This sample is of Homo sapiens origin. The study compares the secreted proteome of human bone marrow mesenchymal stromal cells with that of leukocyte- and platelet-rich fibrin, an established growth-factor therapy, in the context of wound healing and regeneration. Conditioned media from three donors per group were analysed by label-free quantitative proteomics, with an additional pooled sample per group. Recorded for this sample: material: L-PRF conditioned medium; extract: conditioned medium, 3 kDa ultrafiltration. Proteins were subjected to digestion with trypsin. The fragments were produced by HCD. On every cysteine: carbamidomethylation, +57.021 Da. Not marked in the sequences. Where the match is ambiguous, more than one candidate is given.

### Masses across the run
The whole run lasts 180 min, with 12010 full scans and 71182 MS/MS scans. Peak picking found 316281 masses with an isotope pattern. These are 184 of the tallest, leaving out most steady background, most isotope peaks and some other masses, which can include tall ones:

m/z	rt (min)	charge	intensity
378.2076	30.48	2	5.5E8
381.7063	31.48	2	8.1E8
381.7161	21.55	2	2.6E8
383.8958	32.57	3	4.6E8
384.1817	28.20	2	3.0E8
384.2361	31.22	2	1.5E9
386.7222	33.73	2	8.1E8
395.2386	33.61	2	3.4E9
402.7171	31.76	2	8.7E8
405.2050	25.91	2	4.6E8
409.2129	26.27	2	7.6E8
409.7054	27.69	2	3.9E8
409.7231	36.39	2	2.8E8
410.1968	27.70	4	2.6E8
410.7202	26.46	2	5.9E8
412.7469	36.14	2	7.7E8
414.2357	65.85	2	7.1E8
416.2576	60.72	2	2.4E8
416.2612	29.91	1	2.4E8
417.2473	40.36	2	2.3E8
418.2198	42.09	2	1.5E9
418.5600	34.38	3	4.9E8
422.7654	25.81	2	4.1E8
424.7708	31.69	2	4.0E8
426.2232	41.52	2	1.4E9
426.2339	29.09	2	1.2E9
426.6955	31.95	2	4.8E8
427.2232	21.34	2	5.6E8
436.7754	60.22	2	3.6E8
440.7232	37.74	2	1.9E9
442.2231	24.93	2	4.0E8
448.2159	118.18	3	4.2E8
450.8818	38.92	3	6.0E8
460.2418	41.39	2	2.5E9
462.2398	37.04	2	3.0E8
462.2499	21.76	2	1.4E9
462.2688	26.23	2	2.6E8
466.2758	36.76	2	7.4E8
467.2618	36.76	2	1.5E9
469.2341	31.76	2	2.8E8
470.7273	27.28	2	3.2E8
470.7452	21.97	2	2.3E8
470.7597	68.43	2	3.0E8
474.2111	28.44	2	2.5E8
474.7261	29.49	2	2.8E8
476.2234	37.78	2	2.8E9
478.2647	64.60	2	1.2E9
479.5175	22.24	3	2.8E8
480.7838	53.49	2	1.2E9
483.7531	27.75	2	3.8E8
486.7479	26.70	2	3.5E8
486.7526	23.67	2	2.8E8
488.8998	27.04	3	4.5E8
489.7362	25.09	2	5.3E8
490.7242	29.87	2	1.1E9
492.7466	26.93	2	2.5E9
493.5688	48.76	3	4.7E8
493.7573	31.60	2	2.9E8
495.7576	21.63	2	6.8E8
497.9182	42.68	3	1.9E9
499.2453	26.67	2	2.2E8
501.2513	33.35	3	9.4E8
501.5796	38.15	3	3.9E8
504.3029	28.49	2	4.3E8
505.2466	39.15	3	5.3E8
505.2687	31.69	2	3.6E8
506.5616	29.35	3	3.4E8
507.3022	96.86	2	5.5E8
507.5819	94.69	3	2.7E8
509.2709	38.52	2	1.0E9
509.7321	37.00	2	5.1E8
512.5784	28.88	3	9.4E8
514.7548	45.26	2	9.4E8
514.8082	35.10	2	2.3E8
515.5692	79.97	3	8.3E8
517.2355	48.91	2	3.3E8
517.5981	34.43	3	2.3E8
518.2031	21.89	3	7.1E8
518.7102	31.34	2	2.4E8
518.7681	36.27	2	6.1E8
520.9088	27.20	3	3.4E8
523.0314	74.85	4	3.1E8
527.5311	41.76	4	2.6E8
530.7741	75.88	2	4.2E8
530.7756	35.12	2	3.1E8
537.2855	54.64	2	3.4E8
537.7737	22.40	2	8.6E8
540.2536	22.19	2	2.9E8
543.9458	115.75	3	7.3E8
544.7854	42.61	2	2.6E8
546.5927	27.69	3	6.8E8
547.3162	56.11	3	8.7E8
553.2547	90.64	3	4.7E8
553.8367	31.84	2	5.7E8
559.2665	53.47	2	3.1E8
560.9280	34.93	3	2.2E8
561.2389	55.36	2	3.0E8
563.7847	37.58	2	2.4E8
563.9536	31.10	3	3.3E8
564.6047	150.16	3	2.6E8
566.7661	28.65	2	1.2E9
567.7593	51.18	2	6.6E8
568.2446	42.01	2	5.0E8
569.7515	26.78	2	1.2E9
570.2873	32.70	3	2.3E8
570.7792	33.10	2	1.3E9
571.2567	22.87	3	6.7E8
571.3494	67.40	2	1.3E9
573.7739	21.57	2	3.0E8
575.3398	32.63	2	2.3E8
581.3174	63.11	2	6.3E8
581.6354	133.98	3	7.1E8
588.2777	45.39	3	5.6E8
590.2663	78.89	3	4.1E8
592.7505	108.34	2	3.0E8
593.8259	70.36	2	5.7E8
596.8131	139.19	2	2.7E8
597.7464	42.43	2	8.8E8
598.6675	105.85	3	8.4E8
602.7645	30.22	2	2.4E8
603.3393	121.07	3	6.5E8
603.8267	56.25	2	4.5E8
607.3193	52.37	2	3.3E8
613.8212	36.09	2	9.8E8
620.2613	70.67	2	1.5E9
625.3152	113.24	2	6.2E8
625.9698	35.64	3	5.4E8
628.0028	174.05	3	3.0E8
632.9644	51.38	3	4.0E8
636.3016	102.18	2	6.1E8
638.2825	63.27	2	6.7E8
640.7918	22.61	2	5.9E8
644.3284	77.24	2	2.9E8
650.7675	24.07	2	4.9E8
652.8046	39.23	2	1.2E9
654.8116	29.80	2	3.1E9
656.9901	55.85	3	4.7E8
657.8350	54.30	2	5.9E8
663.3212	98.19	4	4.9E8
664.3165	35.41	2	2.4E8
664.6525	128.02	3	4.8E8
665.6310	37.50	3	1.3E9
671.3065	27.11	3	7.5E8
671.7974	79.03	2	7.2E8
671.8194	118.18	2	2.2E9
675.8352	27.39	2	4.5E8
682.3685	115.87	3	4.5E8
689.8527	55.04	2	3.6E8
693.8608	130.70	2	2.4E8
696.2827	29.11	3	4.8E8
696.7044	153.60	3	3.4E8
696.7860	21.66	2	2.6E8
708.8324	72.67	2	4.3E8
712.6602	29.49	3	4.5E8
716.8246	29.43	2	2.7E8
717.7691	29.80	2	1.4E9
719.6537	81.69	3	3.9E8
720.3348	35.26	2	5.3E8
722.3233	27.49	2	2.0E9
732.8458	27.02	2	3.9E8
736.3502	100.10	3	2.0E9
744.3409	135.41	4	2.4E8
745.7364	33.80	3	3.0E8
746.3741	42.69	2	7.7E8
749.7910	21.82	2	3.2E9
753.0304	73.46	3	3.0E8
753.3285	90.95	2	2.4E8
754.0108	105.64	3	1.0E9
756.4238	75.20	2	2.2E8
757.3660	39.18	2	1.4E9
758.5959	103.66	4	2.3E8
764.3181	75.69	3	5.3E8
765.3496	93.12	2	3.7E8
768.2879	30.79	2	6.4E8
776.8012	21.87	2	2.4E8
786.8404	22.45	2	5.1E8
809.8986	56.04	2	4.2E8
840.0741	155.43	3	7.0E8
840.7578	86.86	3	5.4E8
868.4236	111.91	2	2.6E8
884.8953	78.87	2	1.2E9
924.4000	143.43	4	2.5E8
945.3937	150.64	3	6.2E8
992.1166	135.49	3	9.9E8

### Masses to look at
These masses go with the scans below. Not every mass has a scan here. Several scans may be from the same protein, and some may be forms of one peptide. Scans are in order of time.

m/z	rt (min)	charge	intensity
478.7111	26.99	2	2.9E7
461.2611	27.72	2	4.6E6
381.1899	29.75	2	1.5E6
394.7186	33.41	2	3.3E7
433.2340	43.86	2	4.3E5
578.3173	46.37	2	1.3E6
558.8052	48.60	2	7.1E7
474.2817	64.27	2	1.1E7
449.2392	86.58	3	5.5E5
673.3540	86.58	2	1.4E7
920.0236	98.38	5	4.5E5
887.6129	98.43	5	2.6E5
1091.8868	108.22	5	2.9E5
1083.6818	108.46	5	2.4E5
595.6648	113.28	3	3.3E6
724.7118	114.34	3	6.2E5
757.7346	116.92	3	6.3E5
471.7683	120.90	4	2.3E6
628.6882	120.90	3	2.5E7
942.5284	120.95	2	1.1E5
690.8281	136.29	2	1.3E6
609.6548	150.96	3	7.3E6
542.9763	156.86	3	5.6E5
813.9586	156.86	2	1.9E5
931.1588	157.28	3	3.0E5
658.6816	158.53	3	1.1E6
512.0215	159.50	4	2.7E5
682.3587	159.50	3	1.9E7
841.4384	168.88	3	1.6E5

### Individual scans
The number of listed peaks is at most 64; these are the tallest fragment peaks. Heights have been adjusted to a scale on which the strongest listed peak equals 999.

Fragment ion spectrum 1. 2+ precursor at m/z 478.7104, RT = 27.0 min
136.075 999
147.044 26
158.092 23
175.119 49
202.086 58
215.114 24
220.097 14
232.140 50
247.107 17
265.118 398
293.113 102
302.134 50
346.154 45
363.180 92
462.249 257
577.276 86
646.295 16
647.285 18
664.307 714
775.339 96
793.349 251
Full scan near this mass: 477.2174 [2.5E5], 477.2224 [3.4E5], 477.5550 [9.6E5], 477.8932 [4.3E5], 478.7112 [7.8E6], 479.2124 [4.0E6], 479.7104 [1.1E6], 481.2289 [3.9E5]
Leading candidate: YESDVMGR
ID confidence: almost certain
From: Alpha-2-macroglobulin (A2M, P01023)
Peak identities:
136.075 Imm-Y
158.092 y1-NH3+
175.119 y1+
215.114 y2-NH3+
232.140 y2+
265.118 a2+
293.113 b2+
302.134 int(SDV)
346.154 y3-NH3+
363.180 y3+
462.249 y4+
577.276 y5+
646.295 y6-H2O+
647.285 y6-NH3+
664.307 y6+
775.339 y7-H2O+
793.349 y7+

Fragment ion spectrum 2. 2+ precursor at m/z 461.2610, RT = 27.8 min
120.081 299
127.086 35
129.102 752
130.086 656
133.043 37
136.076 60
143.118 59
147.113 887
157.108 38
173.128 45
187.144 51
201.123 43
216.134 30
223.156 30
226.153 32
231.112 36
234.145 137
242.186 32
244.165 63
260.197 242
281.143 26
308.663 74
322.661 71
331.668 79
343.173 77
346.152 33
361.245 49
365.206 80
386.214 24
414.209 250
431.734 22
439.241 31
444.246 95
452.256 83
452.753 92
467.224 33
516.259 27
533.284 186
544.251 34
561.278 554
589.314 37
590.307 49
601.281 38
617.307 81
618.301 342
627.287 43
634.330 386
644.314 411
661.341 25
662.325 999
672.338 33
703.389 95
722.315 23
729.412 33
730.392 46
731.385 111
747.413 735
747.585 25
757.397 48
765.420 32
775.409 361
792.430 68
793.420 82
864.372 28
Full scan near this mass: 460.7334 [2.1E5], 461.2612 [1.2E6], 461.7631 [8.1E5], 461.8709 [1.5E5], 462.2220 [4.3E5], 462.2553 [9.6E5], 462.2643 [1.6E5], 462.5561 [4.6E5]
Leading candidate: RGEAFTLK
ID confidence: almost certain
From: Alpha-2-macroglobulin (A2M, P01023)
Peak identities:
120.081 Imm-F
129.102 y1-H2O+
130.086 y1-NH3+
147.113 y1+
242.186 y2-H2O+
260.197 y2+
281.143 b5++
322.661 b6-H2O++
331.668 b6++
343.173 b3+
361.245 y3+
386.214 a4+
414.209 b4+
452.256 p-H2O++
452.753 p-H2O++ isotope
533.284 a5+
544.251 b5-NH3+
561.278 b5+
634.330 a6+
644.314 b6-H2O+
662.325 b6+
747.413 a7+
757.397 b7-H2O+
765.420 y7+
775.409 b7+

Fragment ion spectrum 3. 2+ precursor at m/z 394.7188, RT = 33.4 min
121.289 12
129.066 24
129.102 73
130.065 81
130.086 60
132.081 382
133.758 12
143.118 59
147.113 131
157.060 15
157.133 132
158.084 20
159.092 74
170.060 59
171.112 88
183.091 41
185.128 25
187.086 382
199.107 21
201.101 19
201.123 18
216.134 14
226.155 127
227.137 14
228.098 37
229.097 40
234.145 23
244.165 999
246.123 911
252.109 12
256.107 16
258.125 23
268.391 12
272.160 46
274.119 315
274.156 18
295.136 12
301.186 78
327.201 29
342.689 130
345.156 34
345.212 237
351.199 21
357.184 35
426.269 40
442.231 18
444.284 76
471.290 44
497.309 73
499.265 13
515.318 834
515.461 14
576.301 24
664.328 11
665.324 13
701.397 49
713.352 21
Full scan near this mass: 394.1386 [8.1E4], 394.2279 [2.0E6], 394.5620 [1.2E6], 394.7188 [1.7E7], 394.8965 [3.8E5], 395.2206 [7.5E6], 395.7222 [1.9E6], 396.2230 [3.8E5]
Leading candidate: SWAVTPK
ID confidence: almost certain
From: Alpha-2-macroglobulin (A2M, P01023) (or a close relative)
Peak identities:
129.102 y1-H2O+
130.086 y1-NH3+
143.118 int(AV-CO)
147.113 y1+
159.092 Imm-W
171.112 int(AV)
199.107 int(TP)
201.123 int(VT)
226.155 y2-H2O+
227.137 y2-NH3+
244.165 y2+
246.123 a2+
256.107 b2-H2O+
258.125 int(WA)
272.160 int(AVT)
274.119 b2+
327.201 y3-H2O+
342.689 y6-NH3++
345.156 b3+
345.212 y3+
351.199 y6++
426.269 y4-H2O+
444.284 y4+
497.309 y5-H2O+
515.318 y5+
701.397 y6+

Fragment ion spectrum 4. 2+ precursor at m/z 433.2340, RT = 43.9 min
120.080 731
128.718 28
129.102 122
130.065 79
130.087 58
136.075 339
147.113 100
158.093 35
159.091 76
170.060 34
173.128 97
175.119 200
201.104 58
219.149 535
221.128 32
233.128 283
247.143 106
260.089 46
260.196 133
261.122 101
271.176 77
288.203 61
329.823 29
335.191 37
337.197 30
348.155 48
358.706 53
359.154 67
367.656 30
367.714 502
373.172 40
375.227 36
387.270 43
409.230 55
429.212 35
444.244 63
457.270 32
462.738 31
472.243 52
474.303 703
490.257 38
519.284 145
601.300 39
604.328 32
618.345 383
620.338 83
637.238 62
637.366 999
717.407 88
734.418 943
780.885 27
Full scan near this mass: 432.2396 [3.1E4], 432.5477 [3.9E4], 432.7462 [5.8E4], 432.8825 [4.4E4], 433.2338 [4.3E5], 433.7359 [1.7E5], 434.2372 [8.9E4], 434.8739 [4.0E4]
Leading candidate: MPYSVIR
ID confidence: almost certain
From: Alpha-2-macroglobulin (A2M, P01023) (or a close relative)
Peak identities:
136.075 Imm-Y
158.093 y1-NH3+
175.119 y1+
201.104 a2+
233.128 int(PY-CO)
261.122 int(PY)
271.176 y2-NH3+
288.203 y2+
348.155 int(PYS)
358.706 y6-H2O++
367.714 y6++
387.270 y3+
474.303 y4+
620.338 y5-NH3+
637.366 y5+
734.418 y6+

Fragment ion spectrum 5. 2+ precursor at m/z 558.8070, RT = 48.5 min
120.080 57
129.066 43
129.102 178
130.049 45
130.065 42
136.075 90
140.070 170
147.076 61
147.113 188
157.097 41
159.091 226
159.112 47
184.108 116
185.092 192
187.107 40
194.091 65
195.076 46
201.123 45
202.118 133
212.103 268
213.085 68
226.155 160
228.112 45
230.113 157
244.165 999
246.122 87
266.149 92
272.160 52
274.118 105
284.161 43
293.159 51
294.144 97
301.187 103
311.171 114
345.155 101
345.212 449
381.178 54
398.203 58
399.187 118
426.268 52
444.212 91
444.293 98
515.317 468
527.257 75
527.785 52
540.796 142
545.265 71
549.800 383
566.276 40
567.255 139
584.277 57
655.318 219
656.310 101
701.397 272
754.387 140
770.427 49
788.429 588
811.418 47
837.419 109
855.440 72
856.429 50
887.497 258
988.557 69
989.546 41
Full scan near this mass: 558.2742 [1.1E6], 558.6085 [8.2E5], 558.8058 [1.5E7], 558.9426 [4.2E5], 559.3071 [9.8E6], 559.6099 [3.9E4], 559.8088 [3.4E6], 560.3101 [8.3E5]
Relative to scan 3, this peptide measures about 328.18 Da heavier. The peaks in common include scan 3's y1+, y2+, y3+, y5+ and y6+.
Leading candidate: QTVSWAVTPK
ID confidence: almost certain
From: Alpha-2-macroglobulin (A2M, P01023)
Peak identities:
129.102 y1-H2O+
147.113 y1+
159.091 Imm-W
159.112 int(VS-CO)
187.107 int(VS)
201.123 int(TV)
202.118 a2+
212.103 b2-H2O+
213.085 b2-NH3+
226.155 y2-H2O+
230.113 b2+
244.165 y2+
246.122 int(SW-CO)
272.160 int(AVT)
274.118 int(SW)
301.187 a3+
311.171 b3-H2O+
345.155 int(SWA)
345.212 y3+
398.203 b4-H2O+
399.187 b4-NH3+
426.268 y4-H2O+
515.317 y5+
549.800 p-H2O++
584.277 b5-H2O+
655.318 b6-H2O+
656.310 b6-NH3+
701.397 y6+
754.387 b7-H2O+
788.429 y7+
855.440 b8-H2O+
887.497 y8+

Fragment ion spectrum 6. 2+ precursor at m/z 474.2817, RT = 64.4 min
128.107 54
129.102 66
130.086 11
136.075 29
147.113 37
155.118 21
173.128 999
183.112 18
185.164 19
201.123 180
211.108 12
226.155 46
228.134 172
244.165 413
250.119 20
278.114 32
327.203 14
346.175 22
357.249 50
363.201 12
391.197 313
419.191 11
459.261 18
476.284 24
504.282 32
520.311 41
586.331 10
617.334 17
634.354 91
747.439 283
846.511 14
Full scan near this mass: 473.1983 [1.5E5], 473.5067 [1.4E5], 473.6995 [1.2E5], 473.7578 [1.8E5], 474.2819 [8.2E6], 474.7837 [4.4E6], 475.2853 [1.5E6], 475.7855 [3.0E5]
Leading candidate: TVLNYLPK
ID confidence: almost certain
From: Alpha-2-macroglobulin (A2M, P01023) (or a close relative)
Peak identities:
129.102 y1-H2O+
130.086 y1-NH3+
136.075 Imm-Y
147.113 y1+
173.128 a2+
183.112 b2-H2O+
201.123 b2+
226.155 y2-H2O+
228.134 int(LN)
244.165 y2+
250.119 int(NY-CO)
278.114 int(NY)
327.203 int(VLN)
357.249 y3+
391.197 int(LNY)
504.282 int(LNYL)
520.311 y4+
617.334 y5-NH3+
634.354 y5+
747.439 y6+
846.511 y7+

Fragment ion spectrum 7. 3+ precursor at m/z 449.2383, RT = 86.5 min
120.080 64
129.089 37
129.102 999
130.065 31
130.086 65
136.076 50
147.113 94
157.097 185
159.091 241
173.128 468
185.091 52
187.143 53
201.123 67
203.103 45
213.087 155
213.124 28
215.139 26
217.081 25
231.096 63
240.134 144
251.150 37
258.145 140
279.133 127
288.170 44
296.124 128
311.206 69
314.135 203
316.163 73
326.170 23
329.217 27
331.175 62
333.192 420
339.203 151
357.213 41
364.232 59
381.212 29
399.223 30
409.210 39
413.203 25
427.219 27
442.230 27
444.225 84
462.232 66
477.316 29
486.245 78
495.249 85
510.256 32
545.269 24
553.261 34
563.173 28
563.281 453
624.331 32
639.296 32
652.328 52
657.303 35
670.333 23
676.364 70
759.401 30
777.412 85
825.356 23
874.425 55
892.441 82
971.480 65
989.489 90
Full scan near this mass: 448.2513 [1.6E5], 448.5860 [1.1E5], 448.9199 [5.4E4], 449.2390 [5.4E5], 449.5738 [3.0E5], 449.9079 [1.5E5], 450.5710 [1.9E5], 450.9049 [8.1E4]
Leading candidate: GVTVPDTITEWK
ID confidence: almost certain
From: Alpha-2-macroglobulin (A2M, P01023) (or a close relative)
Peak identities:
129.102 a2+
130.086 y1-NH3+
147.113 y1+
157.097 b2+
159.091 Imm-W
173.128 int(VT-CO)
185.091 int(PD-CO)
187.143 int(TI-CO)
201.123 int(VT)
203.103 int(TE-CO)
213.087 int(PD)
215.139 int(TI)
217.081 int(DT)
231.096 int(TE)
240.134 b3-H2O+
258.145 b3+
296.124 int(PDT-H2O)
314.135 int(PDT)
316.163 y2-NH3+
329.217 a4+
333.192 y2+
339.203 b4-H2O+
357.213 b4+
413.203 int(TVPD)
427.219 int(PDTI)
444.225 y3-H2O+
462.232 y3+
486.245 y8-H2O++
495.249 y8++
545.269 y4-H2O+
563.281 y4+
652.328 b7-H2O+
657.303 int(PDTITE)
670.333 b7+
676.364 y5+
759.401 y6-H2O+
777.412 y6+
874.425 y7-H2O+
892.441 y7+
971.480 y8-H2O+
989.489 y8+

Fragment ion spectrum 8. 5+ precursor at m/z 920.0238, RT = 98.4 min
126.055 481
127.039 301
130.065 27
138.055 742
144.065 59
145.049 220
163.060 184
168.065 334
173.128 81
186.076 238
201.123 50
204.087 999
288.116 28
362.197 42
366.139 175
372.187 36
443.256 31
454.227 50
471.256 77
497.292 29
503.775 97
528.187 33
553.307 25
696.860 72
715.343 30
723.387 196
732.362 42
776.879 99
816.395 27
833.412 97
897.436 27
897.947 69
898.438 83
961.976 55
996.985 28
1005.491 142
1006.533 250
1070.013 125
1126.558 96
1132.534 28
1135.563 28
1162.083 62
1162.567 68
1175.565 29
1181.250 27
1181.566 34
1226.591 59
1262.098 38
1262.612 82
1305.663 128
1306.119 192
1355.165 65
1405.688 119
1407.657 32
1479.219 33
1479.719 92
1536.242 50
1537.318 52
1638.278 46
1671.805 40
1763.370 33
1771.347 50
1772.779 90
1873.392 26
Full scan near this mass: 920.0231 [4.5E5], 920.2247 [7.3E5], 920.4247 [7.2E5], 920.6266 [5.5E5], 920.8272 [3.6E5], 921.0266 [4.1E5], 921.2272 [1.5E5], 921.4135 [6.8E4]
Leading candidate: none found

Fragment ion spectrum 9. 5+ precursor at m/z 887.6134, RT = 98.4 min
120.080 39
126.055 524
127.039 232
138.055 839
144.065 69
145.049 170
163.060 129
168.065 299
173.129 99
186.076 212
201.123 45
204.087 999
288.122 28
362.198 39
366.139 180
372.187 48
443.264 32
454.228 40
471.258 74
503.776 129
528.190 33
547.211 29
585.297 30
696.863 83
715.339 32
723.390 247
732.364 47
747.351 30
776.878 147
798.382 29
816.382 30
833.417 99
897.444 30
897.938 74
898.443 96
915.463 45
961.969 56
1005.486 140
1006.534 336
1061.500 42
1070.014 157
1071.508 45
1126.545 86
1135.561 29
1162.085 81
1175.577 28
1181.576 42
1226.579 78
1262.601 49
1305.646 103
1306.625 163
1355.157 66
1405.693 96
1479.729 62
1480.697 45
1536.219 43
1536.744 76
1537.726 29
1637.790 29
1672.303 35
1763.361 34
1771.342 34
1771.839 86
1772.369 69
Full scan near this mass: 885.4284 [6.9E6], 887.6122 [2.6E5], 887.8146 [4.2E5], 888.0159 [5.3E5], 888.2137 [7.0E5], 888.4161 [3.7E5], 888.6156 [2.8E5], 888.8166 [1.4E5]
Leading candidate: unknown

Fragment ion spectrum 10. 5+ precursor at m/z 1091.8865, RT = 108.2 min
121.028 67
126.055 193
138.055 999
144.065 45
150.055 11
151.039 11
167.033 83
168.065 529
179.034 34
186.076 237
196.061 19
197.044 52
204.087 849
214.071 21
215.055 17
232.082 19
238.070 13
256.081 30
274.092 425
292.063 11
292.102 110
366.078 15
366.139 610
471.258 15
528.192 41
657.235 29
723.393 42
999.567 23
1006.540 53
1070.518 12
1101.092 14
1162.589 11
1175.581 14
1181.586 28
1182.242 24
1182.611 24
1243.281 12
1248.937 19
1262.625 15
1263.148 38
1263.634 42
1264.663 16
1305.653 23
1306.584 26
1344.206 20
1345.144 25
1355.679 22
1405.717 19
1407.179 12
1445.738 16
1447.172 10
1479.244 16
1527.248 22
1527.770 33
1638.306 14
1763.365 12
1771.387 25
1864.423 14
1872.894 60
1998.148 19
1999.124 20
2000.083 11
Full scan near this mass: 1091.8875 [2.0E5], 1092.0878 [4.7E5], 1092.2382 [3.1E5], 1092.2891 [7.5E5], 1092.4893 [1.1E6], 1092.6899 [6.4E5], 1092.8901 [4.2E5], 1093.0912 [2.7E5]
Leading candidate: unidentified

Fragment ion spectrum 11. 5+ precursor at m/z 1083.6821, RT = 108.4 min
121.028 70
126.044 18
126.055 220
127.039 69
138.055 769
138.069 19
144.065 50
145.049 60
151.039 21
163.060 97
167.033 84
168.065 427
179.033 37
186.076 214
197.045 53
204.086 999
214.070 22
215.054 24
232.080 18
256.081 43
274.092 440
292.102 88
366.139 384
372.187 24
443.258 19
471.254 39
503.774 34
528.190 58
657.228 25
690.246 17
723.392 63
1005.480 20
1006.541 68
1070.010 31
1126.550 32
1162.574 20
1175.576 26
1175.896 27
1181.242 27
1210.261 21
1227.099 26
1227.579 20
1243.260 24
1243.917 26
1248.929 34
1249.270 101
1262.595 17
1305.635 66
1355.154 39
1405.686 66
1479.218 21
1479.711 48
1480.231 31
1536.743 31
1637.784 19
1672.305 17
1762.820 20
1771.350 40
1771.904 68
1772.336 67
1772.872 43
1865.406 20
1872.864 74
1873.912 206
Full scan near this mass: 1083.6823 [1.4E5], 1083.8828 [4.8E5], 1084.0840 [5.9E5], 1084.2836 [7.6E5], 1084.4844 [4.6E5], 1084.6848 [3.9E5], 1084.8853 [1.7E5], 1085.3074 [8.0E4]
Leading candidate: SLGNVN(HexNAc3Hex6NeuAc1)FTVSAEALESQELCGTEVPSVPEHGRK
ID confidence: highly likely
From: Alpha-2-macroglobulin (A2M, P01023)
Peak identities:
138.055 ox HexNAc fragment
144.065 ox HexNAc fragment
168.065 ox HexNAc-2H2O
186.076 ox HexNAc-H2O
204.086 ox HexNAc
274.092 ox NeuAc-H2O
292.102 ox NeuAc
366.139 ox HexHexNAc
372.187 b4+
443.258 a5+
471.254 b5+
503.774 y9++
528.190 ox Hex2HexNAc
657.228 ox HexHexNAcNeuAc
723.392 y6+
1005.480 y18++
1006.541 y9+
1070.010 y19++
1126.550 y20++
1181.242 Y0+++
1248.929 Y1+++
1249.270 Y1+++ isotope
1305.635 y24++
1355.154 y25++
1405.686 y26++
1479.218 y27++
1479.711 y27++ isotope
1771.350 Y0++

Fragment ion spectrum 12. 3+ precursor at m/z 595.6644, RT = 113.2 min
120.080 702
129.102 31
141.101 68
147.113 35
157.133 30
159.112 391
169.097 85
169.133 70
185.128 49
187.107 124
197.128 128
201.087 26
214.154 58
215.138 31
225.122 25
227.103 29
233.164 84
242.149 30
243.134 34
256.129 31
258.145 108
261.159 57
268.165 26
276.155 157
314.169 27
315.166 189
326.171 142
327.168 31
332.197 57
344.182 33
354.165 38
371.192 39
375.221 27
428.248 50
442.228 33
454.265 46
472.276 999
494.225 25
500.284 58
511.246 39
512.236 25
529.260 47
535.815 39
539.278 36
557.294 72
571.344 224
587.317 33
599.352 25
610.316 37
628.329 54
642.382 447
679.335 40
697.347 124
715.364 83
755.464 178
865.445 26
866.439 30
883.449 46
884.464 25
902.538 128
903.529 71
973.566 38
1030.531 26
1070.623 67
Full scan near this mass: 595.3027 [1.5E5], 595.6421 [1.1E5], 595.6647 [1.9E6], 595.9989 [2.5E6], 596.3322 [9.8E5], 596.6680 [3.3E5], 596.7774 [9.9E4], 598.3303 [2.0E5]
Leading candidate: SVQLEASPAFLAVPVEK
ID confidence: almost certain
From: Alpha-2-macroglobulin (A2M, P01023)
Peak identities:
120.080 Imm-F
129.102 y1-H2O+
147.113 y1+
157.133 int(LA-CO)
159.112 a2+
169.097 b2-H2O+
169.133 int(VP-CO)
185.128 int(LA)
187.107 b2+
197.128 int(VP)
201.087 int(EA)
214.154 int(QL-CO)
215.138 int(LE-CO)
225.122 int(LE-H2O)
233.164 int(FL-CO)
242.149 int(QL)
243.134 int(LE)
256.129 int(ASP)
258.145 y2-H2O+
261.159 int(FL)
268.165 int(AVP)
276.155 y2+
314.169 int(LEA)
315.166 b3+
326.171 int(PVE)
327.168 int(ASPA)
332.197 int(AFL)
371.192 int(QLE)
375.221 y3+
428.248 b4+
442.228 int(QLEA)
454.265 y4-H2O+
472.276 y4+
500.284 int(PAFLA)
535.815 y10++
539.278 b5-H2O+
557.294 b5+
571.344 y5+
599.352 int(PAFLAV)
610.316 b6-H2O+
628.329 b6+
642.382 y6+
697.347 b7-H2O+
715.364 b7+
755.464 y7+
865.445 b9-H2O+
883.449 b9+
902.538 y8+
973.566 y9+
1070.623 y10+

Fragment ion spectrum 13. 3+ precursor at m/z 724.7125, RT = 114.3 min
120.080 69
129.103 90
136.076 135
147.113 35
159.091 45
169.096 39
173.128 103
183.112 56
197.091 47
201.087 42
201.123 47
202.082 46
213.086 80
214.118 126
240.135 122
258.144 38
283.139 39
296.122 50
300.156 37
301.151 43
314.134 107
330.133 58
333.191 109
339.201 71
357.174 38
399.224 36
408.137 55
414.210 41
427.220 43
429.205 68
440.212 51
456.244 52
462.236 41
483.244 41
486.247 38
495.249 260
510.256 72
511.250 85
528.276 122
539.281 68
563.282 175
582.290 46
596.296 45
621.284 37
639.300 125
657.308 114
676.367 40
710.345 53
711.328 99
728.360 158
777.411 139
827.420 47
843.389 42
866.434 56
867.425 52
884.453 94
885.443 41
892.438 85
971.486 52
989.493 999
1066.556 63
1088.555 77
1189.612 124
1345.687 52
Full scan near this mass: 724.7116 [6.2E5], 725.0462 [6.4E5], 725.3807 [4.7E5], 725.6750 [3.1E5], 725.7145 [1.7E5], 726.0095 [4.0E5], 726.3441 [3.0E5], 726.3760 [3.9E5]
Compared with scan 7, this peptide measures about 826.42 Da heavier. The peaks in common include scan 7's y2+, y3+, y4+, y5+, y6+, y7+, y8+ and y8++.
Leading candidate: VNSAGVAEVGVTVPDTITEWK
ID confidence: almost certain
From: Alpha-2-macroglobulin (A2M, P01023)
Peak identities:
129.103 y1-H2O+
147.113 y1+
159.091 Imm-W
173.128 int(VT-CO)
183.112 int(VT-H2O)
197.091 b2-NH3+
201.087 int(AE)
201.123 int(VT)
202.082 int(NS)
213.086 int(PD)
214.118 b2+
240.135 int(GVT-H2O)
258.144 int(GVT)
283.139 b3-H2O+
296.122 int(PDT-H2O)
300.156 int(VAE)
301.151 b3+
314.134 int(PDT)
333.191 y2+
357.174 int(GVAE)
399.224 int(VAEV)
427.220 int(PDTI)
429.205 b5+
462.236 y3+
486.247 y8-H2O++
495.249 y8++
511.250 b6-NH3+
528.276 b6+
563.282 y4+
582.290 b7-NH3+
657.308 int(PDTITE)
676.367 y5+
710.345 b8-H2O+
711.328 b8-NH3+
728.360 b8+
777.411 y6+
827.420 b9+
866.434 b10-H2O+
867.425 b10-NH3+
884.453 b10+
892.438 y7+
971.486 y8-H2O+
989.493 y8+
1066.556 b12-H2O+
1088.555 y9+
1189.612 y10+
1345.687 y12+

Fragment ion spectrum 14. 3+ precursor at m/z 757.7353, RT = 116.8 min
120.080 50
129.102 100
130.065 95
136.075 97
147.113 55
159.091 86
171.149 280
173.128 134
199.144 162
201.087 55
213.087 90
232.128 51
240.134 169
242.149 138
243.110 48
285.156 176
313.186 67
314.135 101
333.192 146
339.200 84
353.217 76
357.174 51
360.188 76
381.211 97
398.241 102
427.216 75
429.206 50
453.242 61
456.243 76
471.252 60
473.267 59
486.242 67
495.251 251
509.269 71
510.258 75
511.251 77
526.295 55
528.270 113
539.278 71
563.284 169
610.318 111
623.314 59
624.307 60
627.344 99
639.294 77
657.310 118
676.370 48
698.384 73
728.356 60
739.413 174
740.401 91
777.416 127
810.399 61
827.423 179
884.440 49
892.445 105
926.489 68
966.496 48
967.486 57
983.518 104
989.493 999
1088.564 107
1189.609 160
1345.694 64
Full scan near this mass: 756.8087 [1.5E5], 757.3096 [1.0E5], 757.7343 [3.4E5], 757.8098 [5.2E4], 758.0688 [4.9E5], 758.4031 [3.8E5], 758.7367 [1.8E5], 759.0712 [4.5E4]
Relative to scan 13, the neutral mass is about 99.07 Da heavier. The peaks in common include that scan's y5+, y6+, y7+, y8+, y8++, y9+, y10+ and y12+. Moved by the same mass: that scan's b2+ to 313.186 (b3+ here), b5+ to 528.270 (b6+ here), b6+ to 627.344 (b7+ here), b8+ to 827.423 (b9+ here), b9+ to 926.489 (b10+ here).
Leading candidate: VVNSAGVAEVGVTVPDTITEWK
ID confidence: almost certain
From: Alpha-2-macroglobulin (A2M, P01023)
Peak identities:
129.102 y1-H2O+
147.113 y1+
159.091 Imm-W
171.149 a2+
199.144 b2+
201.087 int(AE)
213.087 int(PD)
313.186 b3+
314.135 int(PDT)
333.192 y2+
357.174 int(GVAE)
427.216 int(PDTI)
453.242 b5-H2O+
471.252 b5+
486.242 y8-H2O++
495.251 y8++
510.258 b6-H2O+
511.251 b6-NH3+
528.270 b6+
563.284 y4+
610.318 b7-NH3+
627.344 b7+
657.310 int(PDTITE)
676.370 y5+
698.384 b8+
777.416 y6+
810.399 b9-NH3+
827.423 b9+
892.445 y7+
926.489 b10+
966.496 b11-NH3+
983.518 b11+
989.493 y8+
1088.564 y9+
1189.609 y10+
1345.694 y12+

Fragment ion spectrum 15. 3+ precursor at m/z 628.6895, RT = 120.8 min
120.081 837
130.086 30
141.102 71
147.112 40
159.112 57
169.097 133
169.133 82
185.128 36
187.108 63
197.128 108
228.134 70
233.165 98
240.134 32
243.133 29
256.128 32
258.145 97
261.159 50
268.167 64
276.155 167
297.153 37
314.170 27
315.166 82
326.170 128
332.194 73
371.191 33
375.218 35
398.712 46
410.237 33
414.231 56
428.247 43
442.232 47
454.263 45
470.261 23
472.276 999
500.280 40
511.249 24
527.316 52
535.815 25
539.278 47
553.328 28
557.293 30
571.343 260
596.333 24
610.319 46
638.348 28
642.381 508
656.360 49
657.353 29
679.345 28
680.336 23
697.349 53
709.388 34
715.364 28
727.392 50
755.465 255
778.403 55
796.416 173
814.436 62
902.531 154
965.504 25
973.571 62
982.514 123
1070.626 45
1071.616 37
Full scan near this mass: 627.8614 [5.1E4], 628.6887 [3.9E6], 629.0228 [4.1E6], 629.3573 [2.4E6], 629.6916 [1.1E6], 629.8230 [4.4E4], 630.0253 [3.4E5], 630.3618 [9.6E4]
Compared with scan 12, this peptide measures about 99.08 Da heavier. The peaks in common include scan 12's y4+, y5+, y6+, y7+, y8+, y9+, y10+ and y10++. Shifted by that mass: that scan's b3+ to 414.231 (b4+ here), b4+ to 527.316 (b5+ here), b5+ to 656.360 (b6+ here), b6+ to 727.392 (b7+ here), b7+ to 814.436 (b8+ here).
Leading candidate: VSVQLEASPAFLAVPVEK
ID confidence: almost certain
From: Alpha-2-macroglobulin (A2M, P01023)
Peak identities:
120.081 Imm-F
130.086 y1-NH3+
147.112 y1+
159.112 a2+
169.097 b2-H2O+
169.133 int(VP-CO)
185.128 int(LA)
187.108 b2+
197.128 int(VP)
228.134 int(VQ)
233.165 int(FL-CO)
243.133 int(LE)
256.128 int(ASP)
258.145 y2-H2O+
261.159 int(FL)
268.167 b3-H2O+
276.155 y2+
297.153 int(SVQ-H2O)
314.170 int(LEA)
315.166 int(SVQ)
326.170 int(PVE)
332.194 int(AFL)
371.191 int(QLE)
375.218 y3+
414.231 b4+
428.247 int(SVQL)
442.232 int(QLEA)
454.263 y4-H2O+
470.261 int(VQLE)
472.276 y4+
527.316 b5+
535.815 y10++
553.328 y5-H2O+
571.343 y5+
638.348 b6-H2O+
642.381 y6+
656.360 b6+
709.388 b7-H2O+
727.392 b7+
755.465 y7+
796.416 b8-H2O+
814.436 b8+
902.531 y8+
973.571 y9+
982.514 b10+
1070.626 y10+

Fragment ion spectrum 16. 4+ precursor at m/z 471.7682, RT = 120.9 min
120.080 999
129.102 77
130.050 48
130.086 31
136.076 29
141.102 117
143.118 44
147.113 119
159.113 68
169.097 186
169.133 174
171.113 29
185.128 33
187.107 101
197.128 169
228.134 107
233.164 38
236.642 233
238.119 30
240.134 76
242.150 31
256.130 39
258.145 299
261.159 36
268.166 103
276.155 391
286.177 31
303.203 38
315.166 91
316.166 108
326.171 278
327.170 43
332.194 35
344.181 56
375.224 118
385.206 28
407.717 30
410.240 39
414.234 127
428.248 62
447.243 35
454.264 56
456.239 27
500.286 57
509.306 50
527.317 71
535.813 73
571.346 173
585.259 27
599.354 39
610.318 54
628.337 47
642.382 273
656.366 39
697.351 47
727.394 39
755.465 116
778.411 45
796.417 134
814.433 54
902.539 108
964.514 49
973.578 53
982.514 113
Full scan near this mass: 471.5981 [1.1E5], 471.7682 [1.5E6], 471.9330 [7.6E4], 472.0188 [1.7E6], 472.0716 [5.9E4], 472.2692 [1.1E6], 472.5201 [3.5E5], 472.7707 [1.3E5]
The same neutral mass as scan 15, at another charge and at about the same time. The peaks in common include scan 15's y2+, y3+, y5+, y6+, y7+, y8+, y9+ and y10++.
Leading candidate: VSVQLEASPAFLAVPVEK
ID confidence: almost certain
From: Alpha-2-macroglobulin (A2M, P01023)
Peak identities:
120.080 Imm-F
129.102 y1-H2O+
130.086 y1-NH3+
143.118 int(AV-CO)
147.113 y1+
159.113 a2+
169.097 b2-H2O+
169.133 int(VP-CO)
171.113 int(AV)
185.128 int(LA)
187.107 b2+
197.128 int(VP)
228.134 int(VQ)
233.164 int(FL-CO)
236.642 y4++
238.119 int(ASP-H2O)
242.150 int(QL)
256.130 int(ASP)
258.145 y2-H2O+
261.159 int(FL)
268.166 b3-H2O+
276.155 y2+
286.177 b3+
315.166 int(SVQ)
316.166 int(PAF)
326.171 int(PVE)
332.194 int(AFL)
375.224 y3+
414.234 b4+
428.248 int(SVQL)
454.264 y4-H2O+
500.286 int(PAFLA)
509.306 b5-H2O+
527.317 b5+
535.813 y10++
571.346 y5+
599.354 int(PAFLAV)
642.382 y6+
656.366 b6+
727.394 b7+
755.465 y7+
796.417 b8-H2O+
814.433 b8+
902.539 y8+
964.514 b10-H2O+
973.578 y9+
982.514 b10+

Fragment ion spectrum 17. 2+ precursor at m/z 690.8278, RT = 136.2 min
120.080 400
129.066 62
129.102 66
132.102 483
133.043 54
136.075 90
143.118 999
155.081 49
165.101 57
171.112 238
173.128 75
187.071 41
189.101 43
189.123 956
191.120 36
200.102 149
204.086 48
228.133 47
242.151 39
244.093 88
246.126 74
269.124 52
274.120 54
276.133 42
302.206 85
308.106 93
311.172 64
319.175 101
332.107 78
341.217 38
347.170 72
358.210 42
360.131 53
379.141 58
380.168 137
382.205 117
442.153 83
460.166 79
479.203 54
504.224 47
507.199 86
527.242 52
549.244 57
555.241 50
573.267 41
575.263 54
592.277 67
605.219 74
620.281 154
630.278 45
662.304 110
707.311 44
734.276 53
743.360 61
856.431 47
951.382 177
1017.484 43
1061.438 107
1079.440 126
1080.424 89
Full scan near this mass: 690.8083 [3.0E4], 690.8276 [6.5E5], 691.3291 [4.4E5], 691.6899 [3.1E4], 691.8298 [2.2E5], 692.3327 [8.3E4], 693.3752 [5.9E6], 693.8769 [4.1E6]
Leading candidate: AGAFCLSEDAGLGI
ID confidence: almost certain
From: Alpha-2-macroglobulin (A2M, P01023) (or a close relative)
Peak identities:
120.080 Imm-F
129.066 b2+
132.102 y1+
133.043 Imm-C(cam)
171.112 y2-H2O+
187.071 int(DA)
189.123 y2+
200.102 b3+
228.133 int(GLG)
242.151 int(AGL)
244.093 int(DAG)
246.126 int(CL-CO)
274.120 int(CL)
276.133 int(GAF)
302.206 y3+
308.106 int(FC)
319.175 a4+
332.107 int(SED)
341.217 y4-H2O+
347.170 b4+
379.141 int(AFC)
479.203 a5+
507.199 b5+
620.281 b6+
707.311 b7+
743.360 y8-H2O+
856.431 y9-H2O+
951.382 b9+
1061.438 b11-H2O+
1079.440 b11+

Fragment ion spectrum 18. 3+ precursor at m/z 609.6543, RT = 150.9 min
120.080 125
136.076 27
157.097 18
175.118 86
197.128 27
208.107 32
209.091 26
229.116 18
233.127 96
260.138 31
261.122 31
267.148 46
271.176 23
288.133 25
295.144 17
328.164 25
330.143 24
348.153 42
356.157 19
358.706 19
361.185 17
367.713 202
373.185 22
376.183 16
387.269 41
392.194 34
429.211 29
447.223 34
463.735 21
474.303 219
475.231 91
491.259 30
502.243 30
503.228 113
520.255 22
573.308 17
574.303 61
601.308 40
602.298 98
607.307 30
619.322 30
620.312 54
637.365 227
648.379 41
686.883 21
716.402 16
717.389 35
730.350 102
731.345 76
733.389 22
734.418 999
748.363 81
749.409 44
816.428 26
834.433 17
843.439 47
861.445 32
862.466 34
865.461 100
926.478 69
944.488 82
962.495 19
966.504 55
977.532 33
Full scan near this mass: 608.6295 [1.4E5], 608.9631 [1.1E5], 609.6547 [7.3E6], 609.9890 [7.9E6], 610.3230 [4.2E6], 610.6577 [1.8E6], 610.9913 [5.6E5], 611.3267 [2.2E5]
Compared with scan 4, this peptide measures about 961.49 Da heavier. Recurring here: scan 4's y1+, y3+, y4+, y5+, y6+ and y6++.
Leading candidate: QPFFVELTMPYSVIR
ID confidence: almost certain
From: Alpha-2-macroglobulin (A2M, P01023) (or a close relative)
Peak identities:
120.080 Imm-F
136.076 Imm-Y
175.118 y1+
208.107 b2-H2O+
209.091 b2-NH3+
229.116 int(VE)
233.127 int(PY-CO)
261.122 int(PY)
267.148 int(FF-CO)
271.176 y2-NH3+
295.144 int(FF)
330.143 int(PYS-H2O)
348.153 int(PYS)
356.157 b3-NH3+
358.706 y6-H2O++
367.713 y6++
373.185 b3+
376.183 int(FVE)
387.269 y3+
392.194 int(PFF)
447.223 int(PYSV)
474.303 y4+
502.243 b4-H2O+
503.228 b4-NH3+
520.255 b4+
601.308 b5-H2O+
602.298 b5-NH3+
619.322 b5+
637.365 y5+
716.402 y6-H2O+
717.389 y6-NH3+
730.350 b6-H2O+
731.345 b6-NH3+
733.389 int(PFFVEL)
734.418 y6+
748.363 b6+
843.439 b7-H2O+
861.445 b7+
865.461 y7+
944.488 b8-H2O+
962.495 b8+
966.504 y8+

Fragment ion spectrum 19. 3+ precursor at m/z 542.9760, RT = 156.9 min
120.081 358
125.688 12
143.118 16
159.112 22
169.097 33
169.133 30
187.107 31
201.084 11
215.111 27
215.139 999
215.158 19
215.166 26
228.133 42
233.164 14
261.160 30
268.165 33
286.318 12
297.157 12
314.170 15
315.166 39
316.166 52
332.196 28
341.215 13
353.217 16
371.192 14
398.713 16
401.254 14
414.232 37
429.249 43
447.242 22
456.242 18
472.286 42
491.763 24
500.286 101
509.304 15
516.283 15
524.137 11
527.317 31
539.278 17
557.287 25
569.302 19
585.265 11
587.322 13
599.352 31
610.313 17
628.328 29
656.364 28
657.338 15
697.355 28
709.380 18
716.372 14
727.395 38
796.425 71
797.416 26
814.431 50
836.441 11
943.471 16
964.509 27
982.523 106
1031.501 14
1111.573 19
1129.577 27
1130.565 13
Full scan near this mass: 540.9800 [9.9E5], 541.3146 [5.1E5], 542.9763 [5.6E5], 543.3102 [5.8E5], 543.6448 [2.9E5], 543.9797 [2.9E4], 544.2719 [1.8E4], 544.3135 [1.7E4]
Compared with scan 16, the neutral mass is about 257.14 Da lighter. Recurring here: that scan's b2+, b4+, b5+, b6+, b7+, b8+ and b10+.
Leading candidate: VSVQLEASPAFLAVPV
ID confidence: almost certain
From: Alpha-2-macroglobulin (A2M, P01023)
Peak identities:
120.081 Imm-F
159.112 a2+
169.097 b2-H2O+
187.107 b2+
215.139 y2+
228.133 int(VQ)
233.164 int(FL-CO)
261.160 int(FL)
268.165 b3-H2O+
297.157 int(SVQ-H2O)
314.170 int(LEA)
315.166 int(SVQ)
316.166 int(PAF)
332.196 int(AFL)
341.215 int(VQL)
371.192 int(QLE)
414.232 b4+
429.249 int(PAFL)
500.286 int(PAFLA)
509.304 b5-H2O+
527.317 b5+
599.352 int(PAFLAV)
656.364 b6+
709.380 b7-H2O+
727.395 b7+
796.425 b8-H2O+
797.416 b8-NH3+
814.431 b8+
964.509 b10-H2O+
982.523 b10+
1111.573 b11-H2O+
1129.577 b11+

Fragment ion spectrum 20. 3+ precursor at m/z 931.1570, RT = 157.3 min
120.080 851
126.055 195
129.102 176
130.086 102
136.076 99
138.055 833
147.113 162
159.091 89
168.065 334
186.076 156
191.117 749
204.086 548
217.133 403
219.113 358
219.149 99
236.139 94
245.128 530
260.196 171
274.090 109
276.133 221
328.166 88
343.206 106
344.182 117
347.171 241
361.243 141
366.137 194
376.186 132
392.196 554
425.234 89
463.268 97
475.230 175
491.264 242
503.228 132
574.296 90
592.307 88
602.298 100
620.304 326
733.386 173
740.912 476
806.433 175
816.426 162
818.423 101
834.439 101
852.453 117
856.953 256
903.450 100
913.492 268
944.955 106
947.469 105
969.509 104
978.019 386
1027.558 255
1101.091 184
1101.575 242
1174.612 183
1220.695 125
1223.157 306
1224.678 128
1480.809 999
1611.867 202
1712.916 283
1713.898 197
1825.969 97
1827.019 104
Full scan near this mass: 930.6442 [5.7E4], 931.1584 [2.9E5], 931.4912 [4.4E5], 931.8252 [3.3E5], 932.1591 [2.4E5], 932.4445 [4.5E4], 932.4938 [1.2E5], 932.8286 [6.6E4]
Compared with scan 2, this peptide measures about 1869.94 Da heavier. Shared peaks include that scan's y1+, y2+ and y3+.
Leading candidate: AFQPFFVELTMPYSVIRGEAFTLK
ID confidence: almost certain
From: Alpha-2-macroglobulin (A2M, P01023)
Peak identities:
120.080 Imm-F
129.102 y1-H2O+
130.086 y1-NH3+
136.076 Imm-Y
147.113 y1+
191.117 a2+
217.133 int(PF-CO)
219.113 b2+
245.128 int(PF)
260.196 y2+
276.133 int(FQ)
344.182 int(ELT)
347.171 b3+
361.243 y3+
376.186 int(FVE)
392.196 int(PFF)
491.264 int(PFFV)
620.304 int(PFFVE)
733.386 int(PFFVEL)
740.912 y13++
806.433 y14++
856.953 y15++
913.492 y16++
969.509 y17-NH3++
978.019 y17++
1027.558 y18++
1101.091 y19++
1174.612 y20++
1220.695 y11+
1223.157 y21++
1480.809 y13+
1611.867 y14+
1712.916 y15+
1825.969 y16+

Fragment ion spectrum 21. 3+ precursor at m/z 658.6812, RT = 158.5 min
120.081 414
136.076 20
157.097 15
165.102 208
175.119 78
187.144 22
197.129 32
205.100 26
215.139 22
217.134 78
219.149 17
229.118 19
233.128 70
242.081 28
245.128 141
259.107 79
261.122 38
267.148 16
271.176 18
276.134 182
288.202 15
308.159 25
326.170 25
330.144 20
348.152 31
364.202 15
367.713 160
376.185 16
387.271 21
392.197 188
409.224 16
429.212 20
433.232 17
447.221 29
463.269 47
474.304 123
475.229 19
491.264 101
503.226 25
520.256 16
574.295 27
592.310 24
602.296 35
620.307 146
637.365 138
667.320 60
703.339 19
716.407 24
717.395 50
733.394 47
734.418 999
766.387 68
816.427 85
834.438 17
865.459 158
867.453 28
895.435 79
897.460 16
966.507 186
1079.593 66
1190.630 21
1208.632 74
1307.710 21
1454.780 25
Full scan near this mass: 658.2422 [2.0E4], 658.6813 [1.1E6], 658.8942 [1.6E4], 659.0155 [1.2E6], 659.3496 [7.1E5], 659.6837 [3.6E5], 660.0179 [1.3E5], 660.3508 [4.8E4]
Relative to scan 18, this peptide measures about 147.08 Da heavier. The peaks in common include that scan's y1+, y3+, y4+, y5+, y6+, y6++, y7+ and y8+. Moved by the same mass: that scan's b3+ to 520.256 (b4+ here), b4+ to 667.320 (b5+ here), b5+ to 766.387 (b6+ here), b6+ to 895.435 (b7+ here).
Leading candidate: FQPFFVELTMPYSVIR
ID confidence: almost certain
From: Alpha-2-macroglobulin (A2M, P01023) (or a close relative)
Peak identities:
120.081 Imm-F
136.076 Imm-Y
175.119 y1+
187.144 int(LT-CO)
197.129 int(LT-H2O)
215.139 int(LT)
217.134 int(PF-CO)
229.118 int(VE)
233.128 int(PY-CO)
245.128 int(PF)
259.107 b2-NH3+
261.122 int(PY)
271.176 y2-NH3+
276.134 b2+
288.202 y2+
367.713 y6++
376.185 int(FVE)
387.271 y3+
392.197 int(PFF)
433.232 y7++
447.221 int(PYSV)
474.304 y4+
491.264 int(PFFV)
503.226 b4-NH3+
520.256 b4+
620.307 int(PFFVE)
637.365 y5+
667.320 b5+
716.407 y6-H2O+
717.395 y6-NH3+
733.394 int(PFFVEL)
734.418 y6+
766.387 b6+
865.459 y7+
895.435 b7+
966.507 y8+
1079.593 y9+
1190.630 y10-H2O+
1208.632 y10+
1307.710 y11+
1454.780 y12+

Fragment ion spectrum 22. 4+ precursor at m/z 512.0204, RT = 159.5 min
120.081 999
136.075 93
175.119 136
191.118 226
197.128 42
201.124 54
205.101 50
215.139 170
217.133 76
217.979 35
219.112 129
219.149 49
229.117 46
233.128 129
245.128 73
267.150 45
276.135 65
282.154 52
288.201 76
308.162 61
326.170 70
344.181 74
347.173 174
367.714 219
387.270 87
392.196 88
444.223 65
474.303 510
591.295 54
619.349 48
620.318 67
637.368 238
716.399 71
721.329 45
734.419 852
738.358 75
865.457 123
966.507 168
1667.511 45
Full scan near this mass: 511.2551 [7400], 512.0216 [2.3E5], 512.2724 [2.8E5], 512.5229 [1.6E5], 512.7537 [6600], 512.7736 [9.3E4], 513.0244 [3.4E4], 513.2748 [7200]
Relative to scan 21, this peptide measures about 71.03 Da heavier. Shared peaks include that scan's y2+, y3+, y4+, y5+, y6+, y6++, y7+ and y8+. Moved by the same mass: scan 21's b2+ to 347.173 (b3+ here), b4+ to 591.295 (b5+ here), b5+ to 738.358 (b6+ here).
Leading candidate: AFQPFFVELTMPYSVIR
ID confidence: almost certain
From: Alpha-2-macroglobulin (A2M, P01023) (or a close relative)
Peak identities:
120.081 Imm-F
136.075 Imm-Y
175.119 y1+
191.118 a2+
197.128 int(LT-H2O)
201.124 int(VE-CO)
215.139 int(LT)
217.133 int(PF-CO)
219.112 b2+
229.117 int(VE)
245.128 int(PF)
276.135 int(FQ)
288.201 y2+
326.170 int(ELT-H2O)
344.181 int(ELT)
347.173 b3+
367.714 y6++
387.270 y3+
392.196 int(PFF)
444.223 b4+
474.303 y4+
591.295 b5+
619.349 y5-H2O+
637.368 y5+
721.329 b6-NH3+
734.419 y6+
738.358 b6+
865.457 y7+
966.507 y8+

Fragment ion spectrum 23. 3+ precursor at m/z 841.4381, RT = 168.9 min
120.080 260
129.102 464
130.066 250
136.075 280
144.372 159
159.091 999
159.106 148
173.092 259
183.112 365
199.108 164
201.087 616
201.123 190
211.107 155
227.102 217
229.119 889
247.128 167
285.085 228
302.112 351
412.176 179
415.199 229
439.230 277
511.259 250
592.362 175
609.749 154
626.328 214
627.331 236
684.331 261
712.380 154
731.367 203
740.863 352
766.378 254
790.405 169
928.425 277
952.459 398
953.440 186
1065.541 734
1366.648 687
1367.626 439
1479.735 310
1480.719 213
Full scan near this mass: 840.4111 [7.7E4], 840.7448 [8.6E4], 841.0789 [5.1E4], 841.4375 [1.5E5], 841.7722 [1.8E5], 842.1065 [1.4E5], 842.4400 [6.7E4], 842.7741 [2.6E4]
Leading candidate: KYFPETWIWDLVVVNSAGVAEV
ID confidence: highly likely
From: Alpha-2-macroglobulin (A2M, P01023)
Peak identities:
120.080 Imm-F
136.075 Imm-Y
159.091 Imm-W
173.092 int(AE-CO)
199.108 int(PE-CO)
201.087 int(AE)
227.102 int(PE)
229.119 y2-H2O+
247.128 y2+
302.112 int(WD)
415.199 int(IWD)
439.230 b3+
731.367 b11-H2O++
766.378 b6+
952.459 b7+
1065.541 b8+
1366.648 b10+
1479.735 b11+

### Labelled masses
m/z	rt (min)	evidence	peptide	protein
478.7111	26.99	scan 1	YESDVMGR	A2M
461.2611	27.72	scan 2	RGEAFTLK	A2M
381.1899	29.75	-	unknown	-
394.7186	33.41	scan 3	SWAVTPK	A2M (or a close relative)
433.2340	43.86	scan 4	MPYSVIR	A2M (or a close relative)
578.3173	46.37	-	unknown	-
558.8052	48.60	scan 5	QTVSWAVTPK	A2M
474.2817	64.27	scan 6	TVLNYLPK	A2M (or a close relative)
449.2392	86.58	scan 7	GVTVPDTITEWK	A2M (or a close relative)
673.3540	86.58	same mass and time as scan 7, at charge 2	GVTVPDTITEWK	A2M (or a close relative)
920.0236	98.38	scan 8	unknown	-
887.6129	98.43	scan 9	unknown	-
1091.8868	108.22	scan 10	unknown	-
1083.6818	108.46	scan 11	SLGNVN(HexNAc3Hex6NeuAc1)FTVSAEALESQELCGTEVPSVPEHGRK	A2M
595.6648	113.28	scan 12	SVQLEASPAFLAVPVEK	A2M
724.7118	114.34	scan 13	VNSAGVAEVGVTVPDTITEWK	A2M
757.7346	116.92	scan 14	VVNSAGVAEVGVTVPDTITEWK	A2M
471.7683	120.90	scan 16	VSVQLEASPAFLAVPVEK	A2M
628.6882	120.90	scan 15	VSVQLEASPAFLAVPVEK	A2M
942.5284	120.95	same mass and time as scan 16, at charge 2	VSVQLEASPAFLAVPVEK	A2M
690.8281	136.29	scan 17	AGAFCLSEDAGLGI	A2M (or a close relative)
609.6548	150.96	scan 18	QPFFVELTMPYSVIR	A2M (or a close relative)
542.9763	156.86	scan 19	VSVQLEASPAFLAVPV	A2M
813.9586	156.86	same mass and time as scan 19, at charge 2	VSVQLEASPAFLAVPV	A2M
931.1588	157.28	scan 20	AFQPFFVELTMPYSVIRGEAFTLK	A2M
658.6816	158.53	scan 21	FQPFFVELTMPYSVIR	A2M (or a close relative)
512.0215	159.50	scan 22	AFQPFFVELTMPYSVIR	A2M (or a close relative)
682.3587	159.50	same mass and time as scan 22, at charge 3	AFQPFFVELTMPYSVIR	A2M (or a close relative)
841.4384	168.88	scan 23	KYFPETWIWDLVVVNSAGVAEV	A2M

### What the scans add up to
- Scans 1, 2, 3, 4, 5, 6, 7, 11, 12, 13, 14, 15, 16, 17, 18, 19, 20, 21, 22 and 23: 19 peptides of Alpha-2-macroglobulin (A2M, P01023). These scans cover residues 708-715, 733-780, 788-811, 813-820, 824-841 and 854-896 of its 1474 residues. 8 of the peptides could also come from a close relative.